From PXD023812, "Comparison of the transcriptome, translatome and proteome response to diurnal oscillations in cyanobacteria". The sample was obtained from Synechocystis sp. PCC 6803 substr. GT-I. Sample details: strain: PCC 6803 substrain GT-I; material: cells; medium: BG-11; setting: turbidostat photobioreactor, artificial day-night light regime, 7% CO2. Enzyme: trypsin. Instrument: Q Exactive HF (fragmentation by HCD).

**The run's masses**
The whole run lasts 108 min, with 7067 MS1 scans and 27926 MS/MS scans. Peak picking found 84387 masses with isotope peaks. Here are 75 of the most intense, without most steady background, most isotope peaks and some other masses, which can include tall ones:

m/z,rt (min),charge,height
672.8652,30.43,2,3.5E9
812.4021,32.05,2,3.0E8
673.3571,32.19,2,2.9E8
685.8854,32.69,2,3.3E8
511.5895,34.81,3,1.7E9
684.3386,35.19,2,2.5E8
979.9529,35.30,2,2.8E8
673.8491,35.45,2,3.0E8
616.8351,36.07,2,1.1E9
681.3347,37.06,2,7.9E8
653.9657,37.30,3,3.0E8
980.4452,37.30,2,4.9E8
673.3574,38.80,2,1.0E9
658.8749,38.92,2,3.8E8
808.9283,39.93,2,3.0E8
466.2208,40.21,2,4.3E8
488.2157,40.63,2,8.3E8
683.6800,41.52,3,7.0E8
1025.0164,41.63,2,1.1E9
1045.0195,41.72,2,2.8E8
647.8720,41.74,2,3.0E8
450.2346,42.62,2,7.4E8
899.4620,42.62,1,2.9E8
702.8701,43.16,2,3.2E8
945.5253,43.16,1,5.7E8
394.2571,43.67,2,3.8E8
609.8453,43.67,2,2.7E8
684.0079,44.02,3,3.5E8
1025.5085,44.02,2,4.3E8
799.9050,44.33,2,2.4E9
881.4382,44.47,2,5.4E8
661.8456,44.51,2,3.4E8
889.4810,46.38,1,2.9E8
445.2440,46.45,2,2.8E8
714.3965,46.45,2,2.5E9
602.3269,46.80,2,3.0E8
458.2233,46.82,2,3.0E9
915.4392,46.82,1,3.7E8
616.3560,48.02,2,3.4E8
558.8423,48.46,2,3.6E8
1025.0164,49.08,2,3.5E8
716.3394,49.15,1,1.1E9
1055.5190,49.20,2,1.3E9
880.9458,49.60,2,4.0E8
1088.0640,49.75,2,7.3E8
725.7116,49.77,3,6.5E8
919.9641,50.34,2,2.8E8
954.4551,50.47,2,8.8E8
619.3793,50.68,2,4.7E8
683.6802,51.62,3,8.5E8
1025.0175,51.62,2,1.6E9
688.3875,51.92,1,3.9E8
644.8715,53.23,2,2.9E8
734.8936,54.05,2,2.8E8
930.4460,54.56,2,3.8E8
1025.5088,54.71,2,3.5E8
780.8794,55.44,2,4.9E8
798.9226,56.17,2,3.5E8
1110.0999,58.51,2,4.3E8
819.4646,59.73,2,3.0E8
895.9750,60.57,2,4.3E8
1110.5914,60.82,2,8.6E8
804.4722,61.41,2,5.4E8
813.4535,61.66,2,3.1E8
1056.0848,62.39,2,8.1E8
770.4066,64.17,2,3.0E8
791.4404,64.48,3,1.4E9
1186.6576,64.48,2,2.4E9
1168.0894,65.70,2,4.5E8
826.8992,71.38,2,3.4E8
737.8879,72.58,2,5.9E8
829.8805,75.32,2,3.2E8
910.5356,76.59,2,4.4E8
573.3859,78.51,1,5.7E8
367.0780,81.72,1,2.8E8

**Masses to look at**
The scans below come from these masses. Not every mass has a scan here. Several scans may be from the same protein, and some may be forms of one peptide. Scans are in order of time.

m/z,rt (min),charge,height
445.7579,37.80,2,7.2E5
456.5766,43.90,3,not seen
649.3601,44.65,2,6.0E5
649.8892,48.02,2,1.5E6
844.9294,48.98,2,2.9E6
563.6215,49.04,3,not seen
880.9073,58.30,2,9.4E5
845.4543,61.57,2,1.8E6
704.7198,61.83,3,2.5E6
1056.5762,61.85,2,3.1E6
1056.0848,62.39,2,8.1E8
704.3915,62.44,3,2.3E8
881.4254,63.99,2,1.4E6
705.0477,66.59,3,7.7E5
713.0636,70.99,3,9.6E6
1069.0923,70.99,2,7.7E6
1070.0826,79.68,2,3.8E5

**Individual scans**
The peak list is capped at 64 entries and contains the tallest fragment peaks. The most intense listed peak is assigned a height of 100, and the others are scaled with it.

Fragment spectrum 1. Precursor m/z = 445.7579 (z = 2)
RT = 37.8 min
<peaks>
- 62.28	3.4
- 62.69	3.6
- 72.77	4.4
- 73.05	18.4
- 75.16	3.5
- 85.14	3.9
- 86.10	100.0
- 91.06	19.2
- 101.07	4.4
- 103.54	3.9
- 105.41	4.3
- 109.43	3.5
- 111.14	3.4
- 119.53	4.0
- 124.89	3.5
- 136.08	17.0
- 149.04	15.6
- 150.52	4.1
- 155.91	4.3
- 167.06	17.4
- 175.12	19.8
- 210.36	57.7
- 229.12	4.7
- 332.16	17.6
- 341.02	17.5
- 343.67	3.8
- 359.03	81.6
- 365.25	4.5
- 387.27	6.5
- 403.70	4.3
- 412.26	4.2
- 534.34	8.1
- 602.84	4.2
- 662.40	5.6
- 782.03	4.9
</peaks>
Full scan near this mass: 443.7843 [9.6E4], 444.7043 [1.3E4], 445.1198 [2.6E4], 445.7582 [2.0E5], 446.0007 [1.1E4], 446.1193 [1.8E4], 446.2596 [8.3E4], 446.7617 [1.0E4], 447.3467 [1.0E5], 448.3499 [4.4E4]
Fragment matches:
175.12,y(1)
387.27,y(3)
534.34,y(4)
662.40,y(5)
229.12,b(2)
86.10,immonium L/I
101.07,immonium Q
Possible peptides:
  IDQFLVR: 98%
Protein: Sll1399 protein (sll1399, P72617)

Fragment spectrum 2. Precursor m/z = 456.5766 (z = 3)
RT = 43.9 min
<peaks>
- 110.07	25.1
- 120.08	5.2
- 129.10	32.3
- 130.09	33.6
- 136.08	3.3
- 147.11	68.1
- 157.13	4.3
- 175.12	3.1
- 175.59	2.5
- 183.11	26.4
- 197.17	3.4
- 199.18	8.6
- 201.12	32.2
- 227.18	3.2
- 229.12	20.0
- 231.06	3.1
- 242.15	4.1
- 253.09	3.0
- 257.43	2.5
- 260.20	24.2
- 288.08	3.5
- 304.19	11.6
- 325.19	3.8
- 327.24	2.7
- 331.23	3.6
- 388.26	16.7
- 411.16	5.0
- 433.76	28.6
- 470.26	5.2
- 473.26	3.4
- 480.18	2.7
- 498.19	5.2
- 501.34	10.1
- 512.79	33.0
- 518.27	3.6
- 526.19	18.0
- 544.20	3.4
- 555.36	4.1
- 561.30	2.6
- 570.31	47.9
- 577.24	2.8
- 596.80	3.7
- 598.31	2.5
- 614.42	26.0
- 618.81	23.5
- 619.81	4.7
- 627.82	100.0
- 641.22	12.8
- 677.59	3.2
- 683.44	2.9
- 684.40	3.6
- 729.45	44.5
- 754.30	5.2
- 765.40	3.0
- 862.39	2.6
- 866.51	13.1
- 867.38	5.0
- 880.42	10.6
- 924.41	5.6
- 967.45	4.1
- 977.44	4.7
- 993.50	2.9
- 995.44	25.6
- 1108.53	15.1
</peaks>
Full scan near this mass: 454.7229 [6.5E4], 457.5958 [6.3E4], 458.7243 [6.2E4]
Fragment matches:
147.11,y(1)
260.20,y(2)
331.23,y(3)
388.26,y(4)
501.34,y(5)
614.42,y(6)
729.45,y(7)
866.51,y(8)
433.76,y(8)++
512.79,y(10)++
570.31,y(11)++
627.82,y(12)++
229.12,b(2)
754.30,b(7)
867.38,b(8)
1108.53,b(11)
129.10,y(1)-H2O
130.09,y(1)-NH3
561.30,y(11)-H2O++
618.81,y(12)-H2O++
201.12,a(2)
199.18,internal-LL-CO
227.18,internal-LL
231.06,internal-DD
242.15,internal-LGA
253.09,internal-HN[Deamidated]
288.08,internal-DDG
411.16,internal-DGTH
110.07,immonium H
Possible peptides:
  LDDGTHN[Deamidated]LLGAIK: 99%
Protein: IMP dehydrogenase subunit (guaB, P73853)

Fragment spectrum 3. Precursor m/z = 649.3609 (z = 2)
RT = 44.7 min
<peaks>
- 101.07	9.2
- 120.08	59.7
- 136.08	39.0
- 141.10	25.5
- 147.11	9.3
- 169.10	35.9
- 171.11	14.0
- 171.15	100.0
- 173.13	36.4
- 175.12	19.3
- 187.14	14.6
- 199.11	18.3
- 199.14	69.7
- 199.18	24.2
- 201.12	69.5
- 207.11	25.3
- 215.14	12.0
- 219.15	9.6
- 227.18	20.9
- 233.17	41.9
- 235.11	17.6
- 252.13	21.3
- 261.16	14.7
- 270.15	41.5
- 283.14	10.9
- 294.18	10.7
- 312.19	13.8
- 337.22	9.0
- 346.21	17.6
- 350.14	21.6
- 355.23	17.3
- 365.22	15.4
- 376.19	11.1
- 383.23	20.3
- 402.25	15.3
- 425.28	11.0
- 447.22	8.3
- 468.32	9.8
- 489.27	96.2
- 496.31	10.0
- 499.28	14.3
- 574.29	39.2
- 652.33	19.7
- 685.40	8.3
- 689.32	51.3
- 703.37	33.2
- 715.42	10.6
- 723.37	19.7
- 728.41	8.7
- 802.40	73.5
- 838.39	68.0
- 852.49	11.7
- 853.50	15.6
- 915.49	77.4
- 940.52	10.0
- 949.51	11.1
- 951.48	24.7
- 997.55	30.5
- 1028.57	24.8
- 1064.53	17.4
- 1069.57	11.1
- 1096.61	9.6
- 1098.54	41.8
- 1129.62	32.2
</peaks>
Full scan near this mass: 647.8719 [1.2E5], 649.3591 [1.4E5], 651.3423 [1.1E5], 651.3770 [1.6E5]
Fragment matches:
175.12,y(1)
402.25,y(3)
574.29,y(5)
689.32,y(6)
802.40,y(7)
915.49,y(8)
1028.57,y(9)
1129.62,y(10)
169.10,b(2)
270.15,b(3)
383.23,b(4)
496.31,b(5)
252.13,b(3)-H2O
365.22,b(4)-H2O
141.10,a(2)
355.23,a(4)
468.32,a(5)
294.18,internal-PTI-H2O
312.19,internal-PTI
425.28,internal-PTIL
Possible peptides:
  APTILIDGDLNR: 99%
Protein: ParA family chromosome partitioning protein (sll6093, Q6YRR1)
Likely interfering peptide: VVFLDAYPTSGK/2 at m/z 648.85, with y(1) 147.11, b(2) 199.14, b(3) 346.21, y(5) 489.27, y(6) 652.33, y(7) 723.37, y(8) 838.39, y(9) 951.48, y(10) 1098.54

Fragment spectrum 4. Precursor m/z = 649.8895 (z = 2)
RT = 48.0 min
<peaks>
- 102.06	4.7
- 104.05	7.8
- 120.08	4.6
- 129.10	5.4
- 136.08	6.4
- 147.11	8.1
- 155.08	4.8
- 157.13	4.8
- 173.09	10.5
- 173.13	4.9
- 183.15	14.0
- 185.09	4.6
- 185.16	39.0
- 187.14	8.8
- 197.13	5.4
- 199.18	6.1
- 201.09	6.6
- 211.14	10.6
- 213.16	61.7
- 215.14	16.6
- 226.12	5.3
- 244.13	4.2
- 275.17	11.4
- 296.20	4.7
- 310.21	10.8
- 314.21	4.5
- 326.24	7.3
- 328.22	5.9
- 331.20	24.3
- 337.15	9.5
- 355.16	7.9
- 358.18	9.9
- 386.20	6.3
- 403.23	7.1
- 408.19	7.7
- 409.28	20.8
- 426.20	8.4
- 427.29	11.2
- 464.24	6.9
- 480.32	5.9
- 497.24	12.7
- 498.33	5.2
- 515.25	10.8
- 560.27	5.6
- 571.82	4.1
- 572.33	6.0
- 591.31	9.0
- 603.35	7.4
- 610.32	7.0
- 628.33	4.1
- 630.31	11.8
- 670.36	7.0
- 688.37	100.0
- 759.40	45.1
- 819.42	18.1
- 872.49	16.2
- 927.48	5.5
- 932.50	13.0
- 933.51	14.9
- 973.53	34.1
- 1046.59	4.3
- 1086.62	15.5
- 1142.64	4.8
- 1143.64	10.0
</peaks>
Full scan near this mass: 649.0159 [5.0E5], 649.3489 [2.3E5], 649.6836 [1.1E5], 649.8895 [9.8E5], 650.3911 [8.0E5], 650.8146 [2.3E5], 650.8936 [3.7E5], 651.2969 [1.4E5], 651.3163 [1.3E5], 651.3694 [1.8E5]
Fragment matches:
147.11,y(1)
331.20,y(3)
591.31,y(5)
688.37,y(6)
759.40,y(7)
872.49,y(8)
973.53,y(9)
1086.62,y(10)
213.16,b(2)
326.24,b(3)
427.29,b(4)
129.10,y(1)-H2O
670.36,y(6)-H2O
409.28,b(4)-H2O
185.16,a(2)
185.09,internal-PS
187.14,internal-IT-CO
197.13,internal-IT-H2O
215.14,internal-IT
310.21,internal-LIT-H2O
328.22,internal-LIT
358.18,internal-PPY
136.08,immonium Y
Possible peptides:
  VLITIAPPYPSK: 99%
Protein: Sll5066 protein (sll5066, Q6ZER4)

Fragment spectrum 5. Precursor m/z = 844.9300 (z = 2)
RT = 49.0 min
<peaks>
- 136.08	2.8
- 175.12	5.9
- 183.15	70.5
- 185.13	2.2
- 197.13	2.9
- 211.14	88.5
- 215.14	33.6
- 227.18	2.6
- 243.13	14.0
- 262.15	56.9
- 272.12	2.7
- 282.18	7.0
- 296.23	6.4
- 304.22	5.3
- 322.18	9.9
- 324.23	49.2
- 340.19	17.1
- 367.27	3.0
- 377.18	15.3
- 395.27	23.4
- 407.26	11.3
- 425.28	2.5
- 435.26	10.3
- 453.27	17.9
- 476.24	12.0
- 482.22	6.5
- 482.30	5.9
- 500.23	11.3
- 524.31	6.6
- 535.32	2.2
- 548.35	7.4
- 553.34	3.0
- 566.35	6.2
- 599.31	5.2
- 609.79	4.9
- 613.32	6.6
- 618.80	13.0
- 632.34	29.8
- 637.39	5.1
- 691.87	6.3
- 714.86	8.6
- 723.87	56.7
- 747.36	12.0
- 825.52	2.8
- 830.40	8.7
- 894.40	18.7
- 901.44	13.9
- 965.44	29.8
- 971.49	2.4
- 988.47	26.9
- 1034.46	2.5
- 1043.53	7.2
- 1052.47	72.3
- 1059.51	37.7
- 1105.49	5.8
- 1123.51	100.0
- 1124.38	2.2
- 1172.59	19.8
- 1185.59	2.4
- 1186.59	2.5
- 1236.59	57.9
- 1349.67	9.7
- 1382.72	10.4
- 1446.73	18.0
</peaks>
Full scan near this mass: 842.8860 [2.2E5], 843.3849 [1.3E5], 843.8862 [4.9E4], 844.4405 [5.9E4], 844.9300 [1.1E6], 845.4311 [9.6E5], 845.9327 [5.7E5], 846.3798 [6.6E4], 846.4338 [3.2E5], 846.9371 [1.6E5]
Fragment matches:
175.12,y(1)
262.15,y(2)
377.18,y(3)
476.24,y(4)
632.34,y(6)
747.36,y(7)
894.40,y(8)
965.44,y(9)
1052.47,y(10)
1123.51,y(11)
1236.59,y(12)
618.80,y(12)++
1349.67,y(13)
1446.73,y(14)
723.87,y(14)++
243.13,b(2)
340.19,b(3)
453.27,b(4)
566.35,b(5)
637.39,b(6)
830.40,y(8)-CH4SO
901.44,y(9)-CH4SO
988.47,y(10)-CH4SO
1034.46,y(10)-H2O
1059.51,y(11)-CH4SO
1105.49,y(11)-H2O
1172.59,y(12)-CH4SO
609.79,y(12)-H2O++
1382.72,y(14)-CH4SO
691.87,y(14)-CH4SO++
714.86,y(14)-H2O++
322.18,b(3)-H2O
435.26,b(4)-H2O
548.35,b(5)-H2O
215.14,a(2)
425.28,a(4)
183.15,internal-IP-CO
185.13,internal-IA
211.14,internal-IP
227.18,internal-II
272.12,internal-DGV
324.23,internal-IPI
395.27,internal-PIIA
482.30,internal-PIIAS
553.34,internal-PIIASA
Possible peptides:
  EIPIIASAM[Oxidation]DGVVDSR: 99%
Protein: IMP dehydrogenase subunit (guaB, P73853)

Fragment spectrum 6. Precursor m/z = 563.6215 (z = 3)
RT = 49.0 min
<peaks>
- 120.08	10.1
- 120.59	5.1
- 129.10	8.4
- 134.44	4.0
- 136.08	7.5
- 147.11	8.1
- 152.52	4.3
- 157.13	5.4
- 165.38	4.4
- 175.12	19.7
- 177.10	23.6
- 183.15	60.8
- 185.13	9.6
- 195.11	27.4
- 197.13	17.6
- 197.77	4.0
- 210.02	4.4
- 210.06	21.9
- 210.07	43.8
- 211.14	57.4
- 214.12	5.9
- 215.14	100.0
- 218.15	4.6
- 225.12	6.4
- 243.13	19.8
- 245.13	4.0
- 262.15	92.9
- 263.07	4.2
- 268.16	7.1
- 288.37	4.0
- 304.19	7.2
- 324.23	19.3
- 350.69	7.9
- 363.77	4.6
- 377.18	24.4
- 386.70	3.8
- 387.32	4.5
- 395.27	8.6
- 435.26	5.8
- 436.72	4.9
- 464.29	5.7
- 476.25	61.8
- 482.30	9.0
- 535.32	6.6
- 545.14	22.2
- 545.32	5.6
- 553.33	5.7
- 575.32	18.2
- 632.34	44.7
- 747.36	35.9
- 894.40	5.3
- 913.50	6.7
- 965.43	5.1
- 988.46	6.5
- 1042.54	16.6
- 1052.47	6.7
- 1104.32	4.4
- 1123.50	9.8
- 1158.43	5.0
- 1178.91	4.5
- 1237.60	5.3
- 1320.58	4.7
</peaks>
The same neutral mass as scan 5, in a different charge state and at about the same time. The peaks in common include that scan's y(3), y(4), y(6), y(7), y(8), y(9), y(10) and y(11).
Fragment matches:
175.12,y(1)
262.15,y(2)
377.18,y(3)
476.25,y(4)
575.32,y(5)
632.34,y(6)
747.36,y(7)
894.40,y(8)
965.43,y(9)
1052.47,y(10)
1123.50,y(11)
243.13,b(2)
245.13,y(2)-NH3
988.46,y(10)-CH4SO
225.12,b(2)-H2O
435.26,b(4)-H2O
215.14,a(2)
157.13,internal-IA-CO
183.15,internal-IP-CO
185.13,internal-IA
211.14,internal-IP
263.07,internal-M[Oxidation]D
324.23,internal-IPI
395.27,internal-PIIA
482.30,internal-PIIAS
553.33,internal-PIIASA
Possible peptides:
  EIPIIASAM[Oxidation]DGVVDSR: 99%
Protein: IMP dehydrogenase subunit (guaB, P73853)

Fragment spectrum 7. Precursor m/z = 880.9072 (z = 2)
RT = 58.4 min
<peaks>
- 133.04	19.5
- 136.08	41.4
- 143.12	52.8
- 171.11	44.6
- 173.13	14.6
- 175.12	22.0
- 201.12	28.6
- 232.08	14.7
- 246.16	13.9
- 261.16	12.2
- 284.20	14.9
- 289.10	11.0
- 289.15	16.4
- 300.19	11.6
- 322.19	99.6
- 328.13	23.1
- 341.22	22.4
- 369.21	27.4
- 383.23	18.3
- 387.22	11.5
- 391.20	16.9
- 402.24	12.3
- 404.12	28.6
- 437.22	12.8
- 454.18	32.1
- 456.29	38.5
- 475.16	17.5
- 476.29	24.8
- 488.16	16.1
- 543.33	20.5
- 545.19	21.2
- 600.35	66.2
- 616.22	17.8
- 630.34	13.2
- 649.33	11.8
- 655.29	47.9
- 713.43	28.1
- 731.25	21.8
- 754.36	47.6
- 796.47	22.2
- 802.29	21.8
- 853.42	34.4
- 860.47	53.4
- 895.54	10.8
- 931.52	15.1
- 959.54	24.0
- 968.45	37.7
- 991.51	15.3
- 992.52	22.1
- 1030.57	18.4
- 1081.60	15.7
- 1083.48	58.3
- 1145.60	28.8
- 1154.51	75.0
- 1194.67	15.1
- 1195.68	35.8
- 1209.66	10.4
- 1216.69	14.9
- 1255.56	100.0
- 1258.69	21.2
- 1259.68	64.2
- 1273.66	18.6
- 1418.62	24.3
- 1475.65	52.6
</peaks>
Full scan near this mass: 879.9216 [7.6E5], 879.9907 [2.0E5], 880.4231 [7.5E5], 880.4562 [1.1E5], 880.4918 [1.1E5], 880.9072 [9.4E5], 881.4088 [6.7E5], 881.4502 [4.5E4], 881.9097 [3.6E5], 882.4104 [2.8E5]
Fragment matches:
175.12,y(1)
246.16,y(2)
456.29,y(4)
543.33,y(5)
600.35,y(6)
713.43,y(7)
860.47,y(8)
959.54,y(9)
1030.57,y(10)
1145.60,y(11)
1273.66,y(13)
328.13,b(3)
488.16,b(4)
545.19,b(5)
616.22,b(6)
731.25,b(7)
802.29,b(8)
796.47,y(8)-CH4SO
895.54,y(9)-CH4SO
1081.60,y(11)-CH4SO
1209.66,y(13)-CH4SO
289.10,internal-AC[Carbamidomethyl]G
369.21,internal-SPIA
404.12,internal-C[Carbamidomethyl]GAD
133.04,immonium C(cam)
Possible peptides:
  C[Pyro-carbamidomethyl]IAC[Carbamidomethyl]GADAVM[Oxidation]IGSPIAR: 70%
Protein: IMP dehydrogenase subunit (guaB, P73853), if the peptide is right

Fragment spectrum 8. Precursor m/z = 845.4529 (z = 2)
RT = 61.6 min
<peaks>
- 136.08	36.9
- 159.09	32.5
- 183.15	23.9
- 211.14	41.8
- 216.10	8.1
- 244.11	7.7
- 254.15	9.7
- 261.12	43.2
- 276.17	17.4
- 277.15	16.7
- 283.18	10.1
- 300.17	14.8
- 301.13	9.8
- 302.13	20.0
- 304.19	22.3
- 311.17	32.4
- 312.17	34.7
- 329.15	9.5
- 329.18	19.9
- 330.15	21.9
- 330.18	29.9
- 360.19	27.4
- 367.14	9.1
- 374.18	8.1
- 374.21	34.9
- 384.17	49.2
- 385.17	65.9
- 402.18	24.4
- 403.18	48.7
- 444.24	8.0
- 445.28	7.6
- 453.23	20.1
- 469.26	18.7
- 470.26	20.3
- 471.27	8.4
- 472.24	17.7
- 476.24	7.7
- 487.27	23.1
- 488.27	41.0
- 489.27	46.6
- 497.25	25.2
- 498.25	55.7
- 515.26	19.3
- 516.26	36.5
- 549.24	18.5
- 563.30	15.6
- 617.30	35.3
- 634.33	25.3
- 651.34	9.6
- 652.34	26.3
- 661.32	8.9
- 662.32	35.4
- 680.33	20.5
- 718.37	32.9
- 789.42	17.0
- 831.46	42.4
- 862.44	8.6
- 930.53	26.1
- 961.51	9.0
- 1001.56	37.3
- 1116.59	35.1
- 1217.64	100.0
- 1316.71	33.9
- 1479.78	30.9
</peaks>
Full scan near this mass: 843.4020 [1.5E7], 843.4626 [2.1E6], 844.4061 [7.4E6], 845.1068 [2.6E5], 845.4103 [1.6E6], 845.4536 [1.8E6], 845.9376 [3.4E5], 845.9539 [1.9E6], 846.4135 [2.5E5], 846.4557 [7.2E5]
Fragment matches:
276.17,y(2)
718.37,y(6)
831.46,y(7)
930.53,y(8)
1001.56,y(9)
1116.59,y(10)
1217.64,y(11)
1316.71,y(12)
1479.78,y(13)
211.14,b(2)
374.21,b(3)
183.15,a(2)
360.19,internal-PYV
136.08,immonium Y
Possible peptides:
  LPYVTDAVIAELETR: 99%
Protein: Penicillin-binding protein 1B (mrcA, P74216)

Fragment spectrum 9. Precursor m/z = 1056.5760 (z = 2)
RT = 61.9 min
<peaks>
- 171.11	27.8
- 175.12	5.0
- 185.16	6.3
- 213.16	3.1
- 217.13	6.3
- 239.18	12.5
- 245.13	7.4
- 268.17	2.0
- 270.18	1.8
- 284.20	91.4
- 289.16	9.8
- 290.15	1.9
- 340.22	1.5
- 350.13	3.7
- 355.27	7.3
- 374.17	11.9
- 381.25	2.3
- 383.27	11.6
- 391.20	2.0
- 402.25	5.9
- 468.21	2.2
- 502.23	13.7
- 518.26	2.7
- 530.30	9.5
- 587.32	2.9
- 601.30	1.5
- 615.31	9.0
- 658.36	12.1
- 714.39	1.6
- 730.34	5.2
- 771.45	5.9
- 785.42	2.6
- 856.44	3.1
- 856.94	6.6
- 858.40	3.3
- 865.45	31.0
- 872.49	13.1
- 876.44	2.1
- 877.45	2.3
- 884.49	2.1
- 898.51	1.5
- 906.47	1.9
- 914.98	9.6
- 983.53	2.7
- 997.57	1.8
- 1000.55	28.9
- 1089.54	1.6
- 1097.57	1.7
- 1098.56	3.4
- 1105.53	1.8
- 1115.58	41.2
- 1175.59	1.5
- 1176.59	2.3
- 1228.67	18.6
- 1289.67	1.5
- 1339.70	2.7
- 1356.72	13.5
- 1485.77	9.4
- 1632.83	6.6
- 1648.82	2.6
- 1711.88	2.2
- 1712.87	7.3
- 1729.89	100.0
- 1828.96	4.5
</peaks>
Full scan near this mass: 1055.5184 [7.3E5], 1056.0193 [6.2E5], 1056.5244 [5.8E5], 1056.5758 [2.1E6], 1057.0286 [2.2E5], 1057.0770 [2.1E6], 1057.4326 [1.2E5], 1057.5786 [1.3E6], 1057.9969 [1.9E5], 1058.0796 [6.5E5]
Fragment matches:
175.12,y(1)
289.16,y(2)
402.25,y(3)
530.30,y(4)
658.36,y(5)
771.45,y(6)
872.49,y(7)
1000.55,y(8)
1115.58,y(9)
1228.67,y(10)
1356.72,y(11)
1485.77,y(12)
1632.83,y(13)
1729.89,y(14)
865.45,y(14)++
1828.96,y(15)
914.98,y(15)++
171.11,b(2)
284.20,b(3)
383.27,b(4)
884.49,b(8)
997.57,b(9)
983.53,y(8)-NH3
1097.57,y(9)-H2O
1098.56,y(9)-NH3
1339.70,y(11)-NH3
1711.88,y(14)-H2O
1712.87,y(14)-NH3
856.44,y(14)-H2O++
856.94,y(14)-NH3++
906.47,y(15)-NH3++
355.27,a(4)
185.16,internal-VI-CO
213.16,internal-VI
217.13,internal-PF-CO
245.13,internal-PF
374.17,internal-PFE
502.23,internal-PFEQ
518.26,internal-FEQL
615.31,internal-PFEQL
730.34,internal-PFEQLN[Deamidated]
Possible peptides:
  AVIVPFEQLN[Deamidated]QTLQQINR: 99%
Protein: Phycobilisome 32.1 kDa linker polypeptide, phycocyanin-associated, rod 1 (cpcC1, P73203)

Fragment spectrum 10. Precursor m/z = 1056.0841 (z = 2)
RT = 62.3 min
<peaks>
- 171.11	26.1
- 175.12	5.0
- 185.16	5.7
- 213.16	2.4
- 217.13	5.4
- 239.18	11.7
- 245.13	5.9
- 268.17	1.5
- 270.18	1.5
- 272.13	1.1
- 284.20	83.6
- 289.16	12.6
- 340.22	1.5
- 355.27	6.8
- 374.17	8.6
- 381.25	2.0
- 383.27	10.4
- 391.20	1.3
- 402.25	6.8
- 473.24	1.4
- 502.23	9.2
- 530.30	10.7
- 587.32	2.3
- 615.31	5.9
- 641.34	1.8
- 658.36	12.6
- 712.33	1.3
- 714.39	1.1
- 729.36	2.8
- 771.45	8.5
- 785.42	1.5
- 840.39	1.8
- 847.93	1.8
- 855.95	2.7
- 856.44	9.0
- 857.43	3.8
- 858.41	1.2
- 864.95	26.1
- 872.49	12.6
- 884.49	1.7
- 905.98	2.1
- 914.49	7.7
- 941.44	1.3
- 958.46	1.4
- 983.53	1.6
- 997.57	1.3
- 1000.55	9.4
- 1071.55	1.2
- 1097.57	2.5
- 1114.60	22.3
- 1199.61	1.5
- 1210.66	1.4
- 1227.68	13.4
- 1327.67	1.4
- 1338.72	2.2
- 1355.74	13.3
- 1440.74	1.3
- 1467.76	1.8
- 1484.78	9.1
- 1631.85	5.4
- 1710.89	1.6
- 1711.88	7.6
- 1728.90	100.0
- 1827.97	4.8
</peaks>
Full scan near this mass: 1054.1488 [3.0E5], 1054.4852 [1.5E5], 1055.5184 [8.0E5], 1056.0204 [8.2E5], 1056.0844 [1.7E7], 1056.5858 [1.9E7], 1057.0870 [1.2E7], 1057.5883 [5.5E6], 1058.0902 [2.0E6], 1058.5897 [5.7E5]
Relative to scan 9, the neutral mass is about 0.98 Da lighter. Recurring here: that scan's y(1), y(2), y(3), y(4), y(5), y(6), y(7) and y(8). Moved by the same mass: that scan's y(9) to 1114.60, y(10) to 1227.68, y(11) to 1355.74, y(12) to 1484.78, y(13) to 1631.85.
Fragment matches:
175.12,y(1)
289.16,y(2)
402.25,y(3)
530.30,y(4)
658.36,y(5)
771.45,y(6)
872.49,y(7)
1000.55,y(8)
1114.60,y(9)
1227.68,y(10)
1355.74,y(11)
1484.78,y(12)
1631.85,y(13)
1728.90,y(14)
864.95,y(14)++
1827.97,y(15)
914.49,y(15)++
171.11,b(2)
284.20,b(3)
383.27,b(4)
884.49,b(8)
997.57,b(9)
272.13,y(2)-NH3
641.34,y(5)-NH3
983.53,y(8)-NH3
1097.57,y(9)-NH3
1210.66,y(10)-NH3
1338.72,y(11)-NH3
1467.76,y(12)-NH3
1710.89,y(14)-H2O
1711.88,y(14)-NH3
855.95,y(14)-H2O++
856.44,y(14)-NH3++
905.98,y(15)-NH3++
355.27,a(4)
185.16,internal-VI-CO
213.16,internal-VI
217.13,internal-PF-CO
245.13,internal-PF
374.17,internal-PFE
473.24,internal-VPFE
502.23,internal-PFEQ
615.31,internal-PFEQL
729.36,internal-PFEQLN
Possible peptides:
  AVIVPFEQLNQTLQQINR: 99%
Protein: Phycobilisome 32.1 kDa linker polypeptide, phycocyanin-associated, rod 1 (cpcC1, P73203)

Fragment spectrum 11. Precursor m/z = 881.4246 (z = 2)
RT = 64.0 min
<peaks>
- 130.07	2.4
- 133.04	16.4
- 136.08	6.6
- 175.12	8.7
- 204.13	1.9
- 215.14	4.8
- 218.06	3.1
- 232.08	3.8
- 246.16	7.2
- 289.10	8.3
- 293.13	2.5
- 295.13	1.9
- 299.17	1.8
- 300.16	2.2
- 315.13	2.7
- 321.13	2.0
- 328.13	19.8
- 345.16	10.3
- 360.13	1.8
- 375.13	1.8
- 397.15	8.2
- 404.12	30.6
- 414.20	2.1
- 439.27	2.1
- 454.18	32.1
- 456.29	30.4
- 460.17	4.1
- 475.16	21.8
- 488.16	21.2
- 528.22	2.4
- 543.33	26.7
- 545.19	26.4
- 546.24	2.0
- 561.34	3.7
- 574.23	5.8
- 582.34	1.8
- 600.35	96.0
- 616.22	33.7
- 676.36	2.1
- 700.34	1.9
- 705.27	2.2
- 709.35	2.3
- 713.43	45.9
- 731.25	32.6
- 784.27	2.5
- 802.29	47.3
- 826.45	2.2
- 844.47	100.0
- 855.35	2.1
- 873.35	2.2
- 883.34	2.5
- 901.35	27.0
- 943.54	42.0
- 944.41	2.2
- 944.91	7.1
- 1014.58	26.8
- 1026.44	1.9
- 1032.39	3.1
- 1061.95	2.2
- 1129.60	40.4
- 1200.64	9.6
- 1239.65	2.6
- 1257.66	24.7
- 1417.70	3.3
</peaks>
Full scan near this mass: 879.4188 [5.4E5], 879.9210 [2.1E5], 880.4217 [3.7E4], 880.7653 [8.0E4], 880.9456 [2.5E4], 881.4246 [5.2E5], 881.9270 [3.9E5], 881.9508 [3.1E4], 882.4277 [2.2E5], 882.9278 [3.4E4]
Fragment matches:
175.12,y(1)
246.16,y(2)
456.29,y(4)
543.33,y(5)
600.35,y(6)
713.43,y(7)
844.47,y(8)
943.54,y(9)
1014.58,y(10)
1129.60,y(11)
1200.64,y(12)
1257.66,y(13)
1417.70,y(14)
709.35,y(14)++
345.16,b(3)
439.27,y(4)-NH3
582.34,y(6)-H2O
826.45,y(8)-H2O
1239.65,y(13)-H2O
700.34,y(14)-H2O++
133.04,a(1)
218.06,internal-C[Carbamidomethyl]G
232.08,internal-AC[Carbamidomethyl]
289.10,internal-AC[Carbamidomethyl]G
315.13,internal-GADA
360.13,internal-AC[Carbamidomethyl]GA
404.12,internal-C[Carbamidomethyl]GAD
Possible peptides:
  C[Carbamidomethyl]IAC[Carbamidomethyl]GADAVMIGSPIAR: 99%
Protein: IMP dehydrogenase subunit (guaB, P73853)

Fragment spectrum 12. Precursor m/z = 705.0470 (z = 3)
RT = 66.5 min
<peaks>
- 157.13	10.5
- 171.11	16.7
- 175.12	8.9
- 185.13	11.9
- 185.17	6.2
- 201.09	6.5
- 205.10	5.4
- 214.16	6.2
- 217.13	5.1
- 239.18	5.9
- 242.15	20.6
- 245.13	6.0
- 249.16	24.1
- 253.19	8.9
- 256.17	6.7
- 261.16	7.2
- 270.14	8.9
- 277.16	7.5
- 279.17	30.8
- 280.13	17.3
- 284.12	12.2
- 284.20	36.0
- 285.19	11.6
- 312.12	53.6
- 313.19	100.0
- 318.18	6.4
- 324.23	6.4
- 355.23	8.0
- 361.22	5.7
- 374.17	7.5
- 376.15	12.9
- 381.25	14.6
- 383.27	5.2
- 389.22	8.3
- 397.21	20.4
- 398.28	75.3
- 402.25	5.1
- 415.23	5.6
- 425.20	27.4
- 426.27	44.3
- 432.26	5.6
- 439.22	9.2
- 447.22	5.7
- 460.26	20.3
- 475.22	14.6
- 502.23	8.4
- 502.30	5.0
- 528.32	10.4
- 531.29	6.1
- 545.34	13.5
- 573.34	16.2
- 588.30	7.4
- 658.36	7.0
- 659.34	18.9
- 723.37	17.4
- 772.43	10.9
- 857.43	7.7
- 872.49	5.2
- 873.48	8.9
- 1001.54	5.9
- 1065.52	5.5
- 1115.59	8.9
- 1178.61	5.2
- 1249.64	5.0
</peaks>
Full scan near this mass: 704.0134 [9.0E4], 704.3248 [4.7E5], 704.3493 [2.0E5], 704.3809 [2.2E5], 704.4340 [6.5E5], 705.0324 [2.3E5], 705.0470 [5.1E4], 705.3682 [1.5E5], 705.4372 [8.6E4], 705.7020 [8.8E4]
Fragment matches:
175.12,y(1)
402.25,y(3)
531.29,y(4)
659.34,y(5)
772.43,y(6)
873.48,y(7)
1001.54,y(8)
1115.59,y(9)
171.11,b(2)
284.20,b(3)
383.27,b(4)
857.43,y(14)-NH3++
Possible peptides:
  AVIVPFEQ[Deamidated]LNQTLQQ[Deamidated]INR: 45%
  AVIVPFEQLN[Deamidated]QTLQQ[Deamidated]INR: 25%
  AVIVPFEQ[Deamidated]LNQTLQQIN[Deamidated]R: 15%
  AVIVPFEQLN[Deamidated]QTLQQIN[Deamidated]R: 5%
The fragments leave the site open.
Protein: Phycobilisome 32.1 kDa linker polypeptide, phycocyanin-associated, rod 1 (cpcC1, P73203)

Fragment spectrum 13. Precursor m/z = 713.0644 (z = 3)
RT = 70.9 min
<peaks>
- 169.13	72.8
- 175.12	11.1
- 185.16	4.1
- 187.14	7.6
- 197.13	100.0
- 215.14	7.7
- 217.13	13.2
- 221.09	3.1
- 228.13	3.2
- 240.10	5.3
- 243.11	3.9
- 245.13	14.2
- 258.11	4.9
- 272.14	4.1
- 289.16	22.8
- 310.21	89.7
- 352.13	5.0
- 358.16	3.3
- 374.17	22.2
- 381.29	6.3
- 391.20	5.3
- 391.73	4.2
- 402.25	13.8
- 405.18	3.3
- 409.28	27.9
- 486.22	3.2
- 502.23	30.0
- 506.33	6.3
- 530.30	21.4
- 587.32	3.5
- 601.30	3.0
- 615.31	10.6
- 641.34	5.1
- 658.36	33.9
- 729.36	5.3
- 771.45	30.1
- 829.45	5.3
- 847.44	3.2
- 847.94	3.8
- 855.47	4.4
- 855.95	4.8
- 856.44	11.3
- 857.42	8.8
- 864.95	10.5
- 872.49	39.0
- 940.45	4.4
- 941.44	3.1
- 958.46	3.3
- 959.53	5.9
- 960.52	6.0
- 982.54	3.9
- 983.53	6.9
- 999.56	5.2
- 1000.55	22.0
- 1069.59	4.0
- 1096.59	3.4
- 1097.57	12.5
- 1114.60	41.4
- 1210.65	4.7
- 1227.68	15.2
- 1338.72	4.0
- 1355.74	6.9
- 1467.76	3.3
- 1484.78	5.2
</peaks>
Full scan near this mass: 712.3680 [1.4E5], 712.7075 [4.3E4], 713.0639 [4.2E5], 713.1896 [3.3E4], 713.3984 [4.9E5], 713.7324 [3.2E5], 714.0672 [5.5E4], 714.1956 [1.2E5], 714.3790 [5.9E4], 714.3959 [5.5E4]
Compared with scan 10, this peptide measures about 26.02 Da heavier. The peaks in common include that scan's y(6), y(7), y(8), y(9), y(10), y(11), y(12) and y(14)++. Shifted by that mass: that scan's b(2) to 197.13, b(3) to 310.21, b(4) to 409.28.
Fragment matches:
175.12,y(1)
289.16,y(2)
402.25,y(3)
530.30,y(4)
658.36,y(5)
771.45,y(6)
872.49,y(7)
1000.55,y(8)
1114.60,y(9)
1227.68,y(10)
1355.74,y(11)
1484.78,y(12)
864.95,y(14)++
197.13,b(2)
310.21,b(3)
409.28,b(4)
506.33,b(5)
272.14,y(2)-NH3
641.34,y(5)-NH3
855.47,y(7)-NH3
982.54,y(8)-H2O
983.53,y(8)-NH3
1096.59,y(9)-H2O
1097.57,y(9)-NH3
1210.65,y(10)-NH3
1338.72,y(11)-NH3
1467.76,y(12)-NH3
855.95,y(14)-H2O++
856.44,y(14)-NH3++
169.13,a(2)
381.29,a(4)
187.14,internal-TL-CO
215.14,internal-TL
217.13,internal-PF-CO
228.13,internal-LN
240.10,internal-EQ-H2O
243.11,internal-NQ
245.13,internal-PF
258.11,internal-EQ
374.17,internal-PFE
405.18,internal-FEQ
502.23,internal-PFEQ
615.31,internal-PFEQL
729.36,internal-PFEQLN
Possible peptides:
  [Delta:H(2)C(2)]-AVIVPFEQLNQTLQQINR: 85%
Protein: Phycobilisome 32.1 kDa linker polypeptide, phycocyanin-associated, rod 1 (cpcC1, P73203)

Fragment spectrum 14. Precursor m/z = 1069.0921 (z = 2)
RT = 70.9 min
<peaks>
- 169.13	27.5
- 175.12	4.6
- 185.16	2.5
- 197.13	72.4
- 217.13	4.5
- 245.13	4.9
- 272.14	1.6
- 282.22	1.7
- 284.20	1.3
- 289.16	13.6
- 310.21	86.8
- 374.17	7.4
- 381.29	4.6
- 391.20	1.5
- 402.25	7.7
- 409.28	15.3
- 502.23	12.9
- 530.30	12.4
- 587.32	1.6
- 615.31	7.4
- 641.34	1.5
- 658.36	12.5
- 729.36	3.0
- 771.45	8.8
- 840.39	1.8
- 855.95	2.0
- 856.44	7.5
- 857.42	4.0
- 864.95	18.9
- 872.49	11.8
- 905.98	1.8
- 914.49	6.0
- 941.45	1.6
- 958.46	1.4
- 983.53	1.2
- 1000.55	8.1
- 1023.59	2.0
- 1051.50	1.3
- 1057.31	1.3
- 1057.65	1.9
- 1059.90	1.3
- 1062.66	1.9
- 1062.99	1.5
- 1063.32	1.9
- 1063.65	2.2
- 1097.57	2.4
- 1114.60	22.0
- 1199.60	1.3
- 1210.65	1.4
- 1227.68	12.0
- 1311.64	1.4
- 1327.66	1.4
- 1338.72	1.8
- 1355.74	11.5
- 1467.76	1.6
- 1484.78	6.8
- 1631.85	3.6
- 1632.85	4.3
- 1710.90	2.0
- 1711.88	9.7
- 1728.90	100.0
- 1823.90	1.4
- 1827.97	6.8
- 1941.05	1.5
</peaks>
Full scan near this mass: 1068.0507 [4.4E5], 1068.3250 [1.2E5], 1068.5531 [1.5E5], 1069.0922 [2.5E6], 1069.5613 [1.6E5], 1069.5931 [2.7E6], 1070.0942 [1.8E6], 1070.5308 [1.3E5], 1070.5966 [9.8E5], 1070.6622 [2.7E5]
The same neutral mass as scan 13, in a different charge state and at about the same time. Shared peaks include that scan's y(6), y(7), y(8), y(9), y(10), y(11), y(12) and y(14)++.
Fragment matches:
175.12,y(1)
289.16,y(2)
402.25,y(3)
530.30,y(4)
658.36,y(5)
771.45,y(6)
872.49,y(7)
1000.55,y(8)
1114.60,y(9)
1227.68,y(10)
1355.74,y(11)
1484.78,y(12)
1631.85,y(13)
1728.90,y(14)
864.95,y(14)++
1827.97,y(15)
914.49,y(15)++
1941.05,y(16)
197.13,b(2)
310.21,b(3)
409.28,b(4)
1023.59,b(9)
272.14,y(2)-NH3
641.34,y(5)-NH3
983.53,y(8)-NH3
1097.57,y(9)-NH3
1210.65,y(10)-NH3
1338.72,y(11)-NH3
1467.76,y(12)-NH3
1710.90,y(14)-H2O
1711.88,y(14)-NH3
855.95,y(14)-H2O++
856.44,y(14)-NH3++
905.98,y(15)-NH3++
169.13,a(2)
282.22,a(3)
381.29,a(4)
217.13,internal-PF-CO
245.13,internal-PF
374.17,internal-PFE
502.23,internal-PFEQ
615.31,internal-PFEQL
729.36,internal-PFEQLN
1632.85,y(13) iso1
Possible peptides:
  [Delta:H(2)C(2)]-AVIVPFEQLNQTLQQINR: 85%
Protein: Phycobilisome 32.1 kDa linker polypeptide, phycocyanin-associated, rod 1 (cpcC1, P73203)

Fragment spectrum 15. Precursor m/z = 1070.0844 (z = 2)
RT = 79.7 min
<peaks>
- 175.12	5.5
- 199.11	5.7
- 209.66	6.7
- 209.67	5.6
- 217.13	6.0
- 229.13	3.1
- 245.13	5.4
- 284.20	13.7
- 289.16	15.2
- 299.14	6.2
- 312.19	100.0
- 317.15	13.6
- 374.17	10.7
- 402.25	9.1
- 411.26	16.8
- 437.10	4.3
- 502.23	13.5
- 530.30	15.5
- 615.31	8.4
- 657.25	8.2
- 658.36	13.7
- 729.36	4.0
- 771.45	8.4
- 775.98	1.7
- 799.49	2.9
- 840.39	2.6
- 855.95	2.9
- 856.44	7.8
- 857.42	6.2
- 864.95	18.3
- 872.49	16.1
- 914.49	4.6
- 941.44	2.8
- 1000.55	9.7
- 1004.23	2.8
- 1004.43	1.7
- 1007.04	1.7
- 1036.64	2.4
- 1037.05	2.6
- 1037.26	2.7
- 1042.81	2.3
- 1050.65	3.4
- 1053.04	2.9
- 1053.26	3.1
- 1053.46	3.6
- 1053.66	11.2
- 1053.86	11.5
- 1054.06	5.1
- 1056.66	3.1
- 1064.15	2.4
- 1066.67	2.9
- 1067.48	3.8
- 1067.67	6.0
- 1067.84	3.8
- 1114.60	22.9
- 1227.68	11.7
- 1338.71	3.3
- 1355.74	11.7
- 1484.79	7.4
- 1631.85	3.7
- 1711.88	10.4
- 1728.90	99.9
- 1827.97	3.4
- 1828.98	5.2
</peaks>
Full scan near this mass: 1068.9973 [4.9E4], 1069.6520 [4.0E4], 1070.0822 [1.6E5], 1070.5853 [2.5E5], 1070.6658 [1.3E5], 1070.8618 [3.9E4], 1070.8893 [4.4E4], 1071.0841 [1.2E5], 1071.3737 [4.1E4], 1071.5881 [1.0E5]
Compared with scan 10, this peptide measures about 28.00 Da heavier. Recurring here: that scan's y(10), y(11), y(12), y(13), y(14), y(14)++, y(15) and y(15)++. Moved by the same mass: that scan's b(2) to 199.11, b(3) to 312.19, b(4) to 411.26.
Fragment matches:
175.12,y(1)
289.16,y(2)
402.25,y(3)
530.30,y(4)
658.36,y(5)
771.45,y(6)
872.49,y(7)
1000.55,y(8)
1114.60,y(9)
1227.68,y(10)
1355.74,y(11)
1484.79,y(12)
1631.85,y(13)
1728.90,y(14)
864.95,y(14)++
1827.97,y(15)
914.49,y(15)++
199.11,b(2)
312.19,b(3)
411.26,b(4)
1338.71,y(11)-NH3
1711.88,y(14)-NH3
855.95,y(14)-H2O++
856.44,y(14)-NH3++
284.20,a(3)
217.13,internal-PF-CO
245.13,internal-PF
374.17,internal-PFE
502.23,internal-PFEQ
615.31,internal-PFEQL
729.36,internal-PFEQLN
1828.98,y(15) iso1
Possible peptides:
  [Formyl]-AVIVPFEQLNQTLQQINR: 85%
Protein: Phycobilisome 32.1 kDa linker polypeptide, phycocyanin-associated, rod 1 (cpcC1, P73203)

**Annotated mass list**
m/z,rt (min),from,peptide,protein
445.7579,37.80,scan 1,IDQFLVR,Sll1399 protein (P72617)
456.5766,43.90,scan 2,LDDGTHN[Deamidated]LLGAIK,guaB
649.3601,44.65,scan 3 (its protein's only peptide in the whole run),APTILIDGDLNR,ParA family chromosome partitioning protein (Q6YRR1) (rests on one peptide)
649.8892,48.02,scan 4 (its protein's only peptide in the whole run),VLITIAPPYPSK,Sll5066 protein (Q6ZER4) (rests on one peptide)
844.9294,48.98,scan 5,EIPIIASAM[Oxidation]DGVVDSR,guaB
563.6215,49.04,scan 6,EIPIIASAM[Oxidation]DGVVDSR,guaB
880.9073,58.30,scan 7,C[Pyro-carbamidomethyl]IAC[Carbamidomethyl]GADAVM[Oxidation]IGSPIAR (uncertain),"guaB, if the peptide is right"
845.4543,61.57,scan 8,LPYVTDAVIAELETR,mrcA
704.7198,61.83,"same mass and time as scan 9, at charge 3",AVIVPFEQLN[Deamidated]QTLQQINR,cpcC1
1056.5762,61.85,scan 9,AVIVPFEQLN[Deamidated]QTLQQINR,cpcC1
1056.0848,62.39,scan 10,AVIVPFEQLNQTLQQINR,cpcC1
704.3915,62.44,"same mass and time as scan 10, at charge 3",AVIVPFEQLNQTLQQINR,cpcC1
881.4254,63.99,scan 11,C[Carbamidomethyl]IAC[Carbamidomethyl]GADAVMIGSPIAR,guaB
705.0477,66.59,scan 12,AVIVPFEQ[Deamidated]LNQTLQQ[Deamidated]INR (site uncertain),cpcC1
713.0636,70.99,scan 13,[Delta:H(2)C(2)]-AVIVPFEQLNQTLQQINR,cpcC1
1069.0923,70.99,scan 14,[Delta:H(2)C(2)]-AVIVPFEQLNQTLQQINR,cpcC1
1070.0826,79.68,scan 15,[Formyl]-AVIVPFEQLNQTLQQINR,cpcC1

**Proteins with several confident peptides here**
- Scans 2, 5, 6 and 11: 3 peptides of IMP dehydrogenase subunit (guaB, P73853). These scans cover residues 46-61, 273-289 and 333-345 of its 387 residues. Scan 7 may belong here too.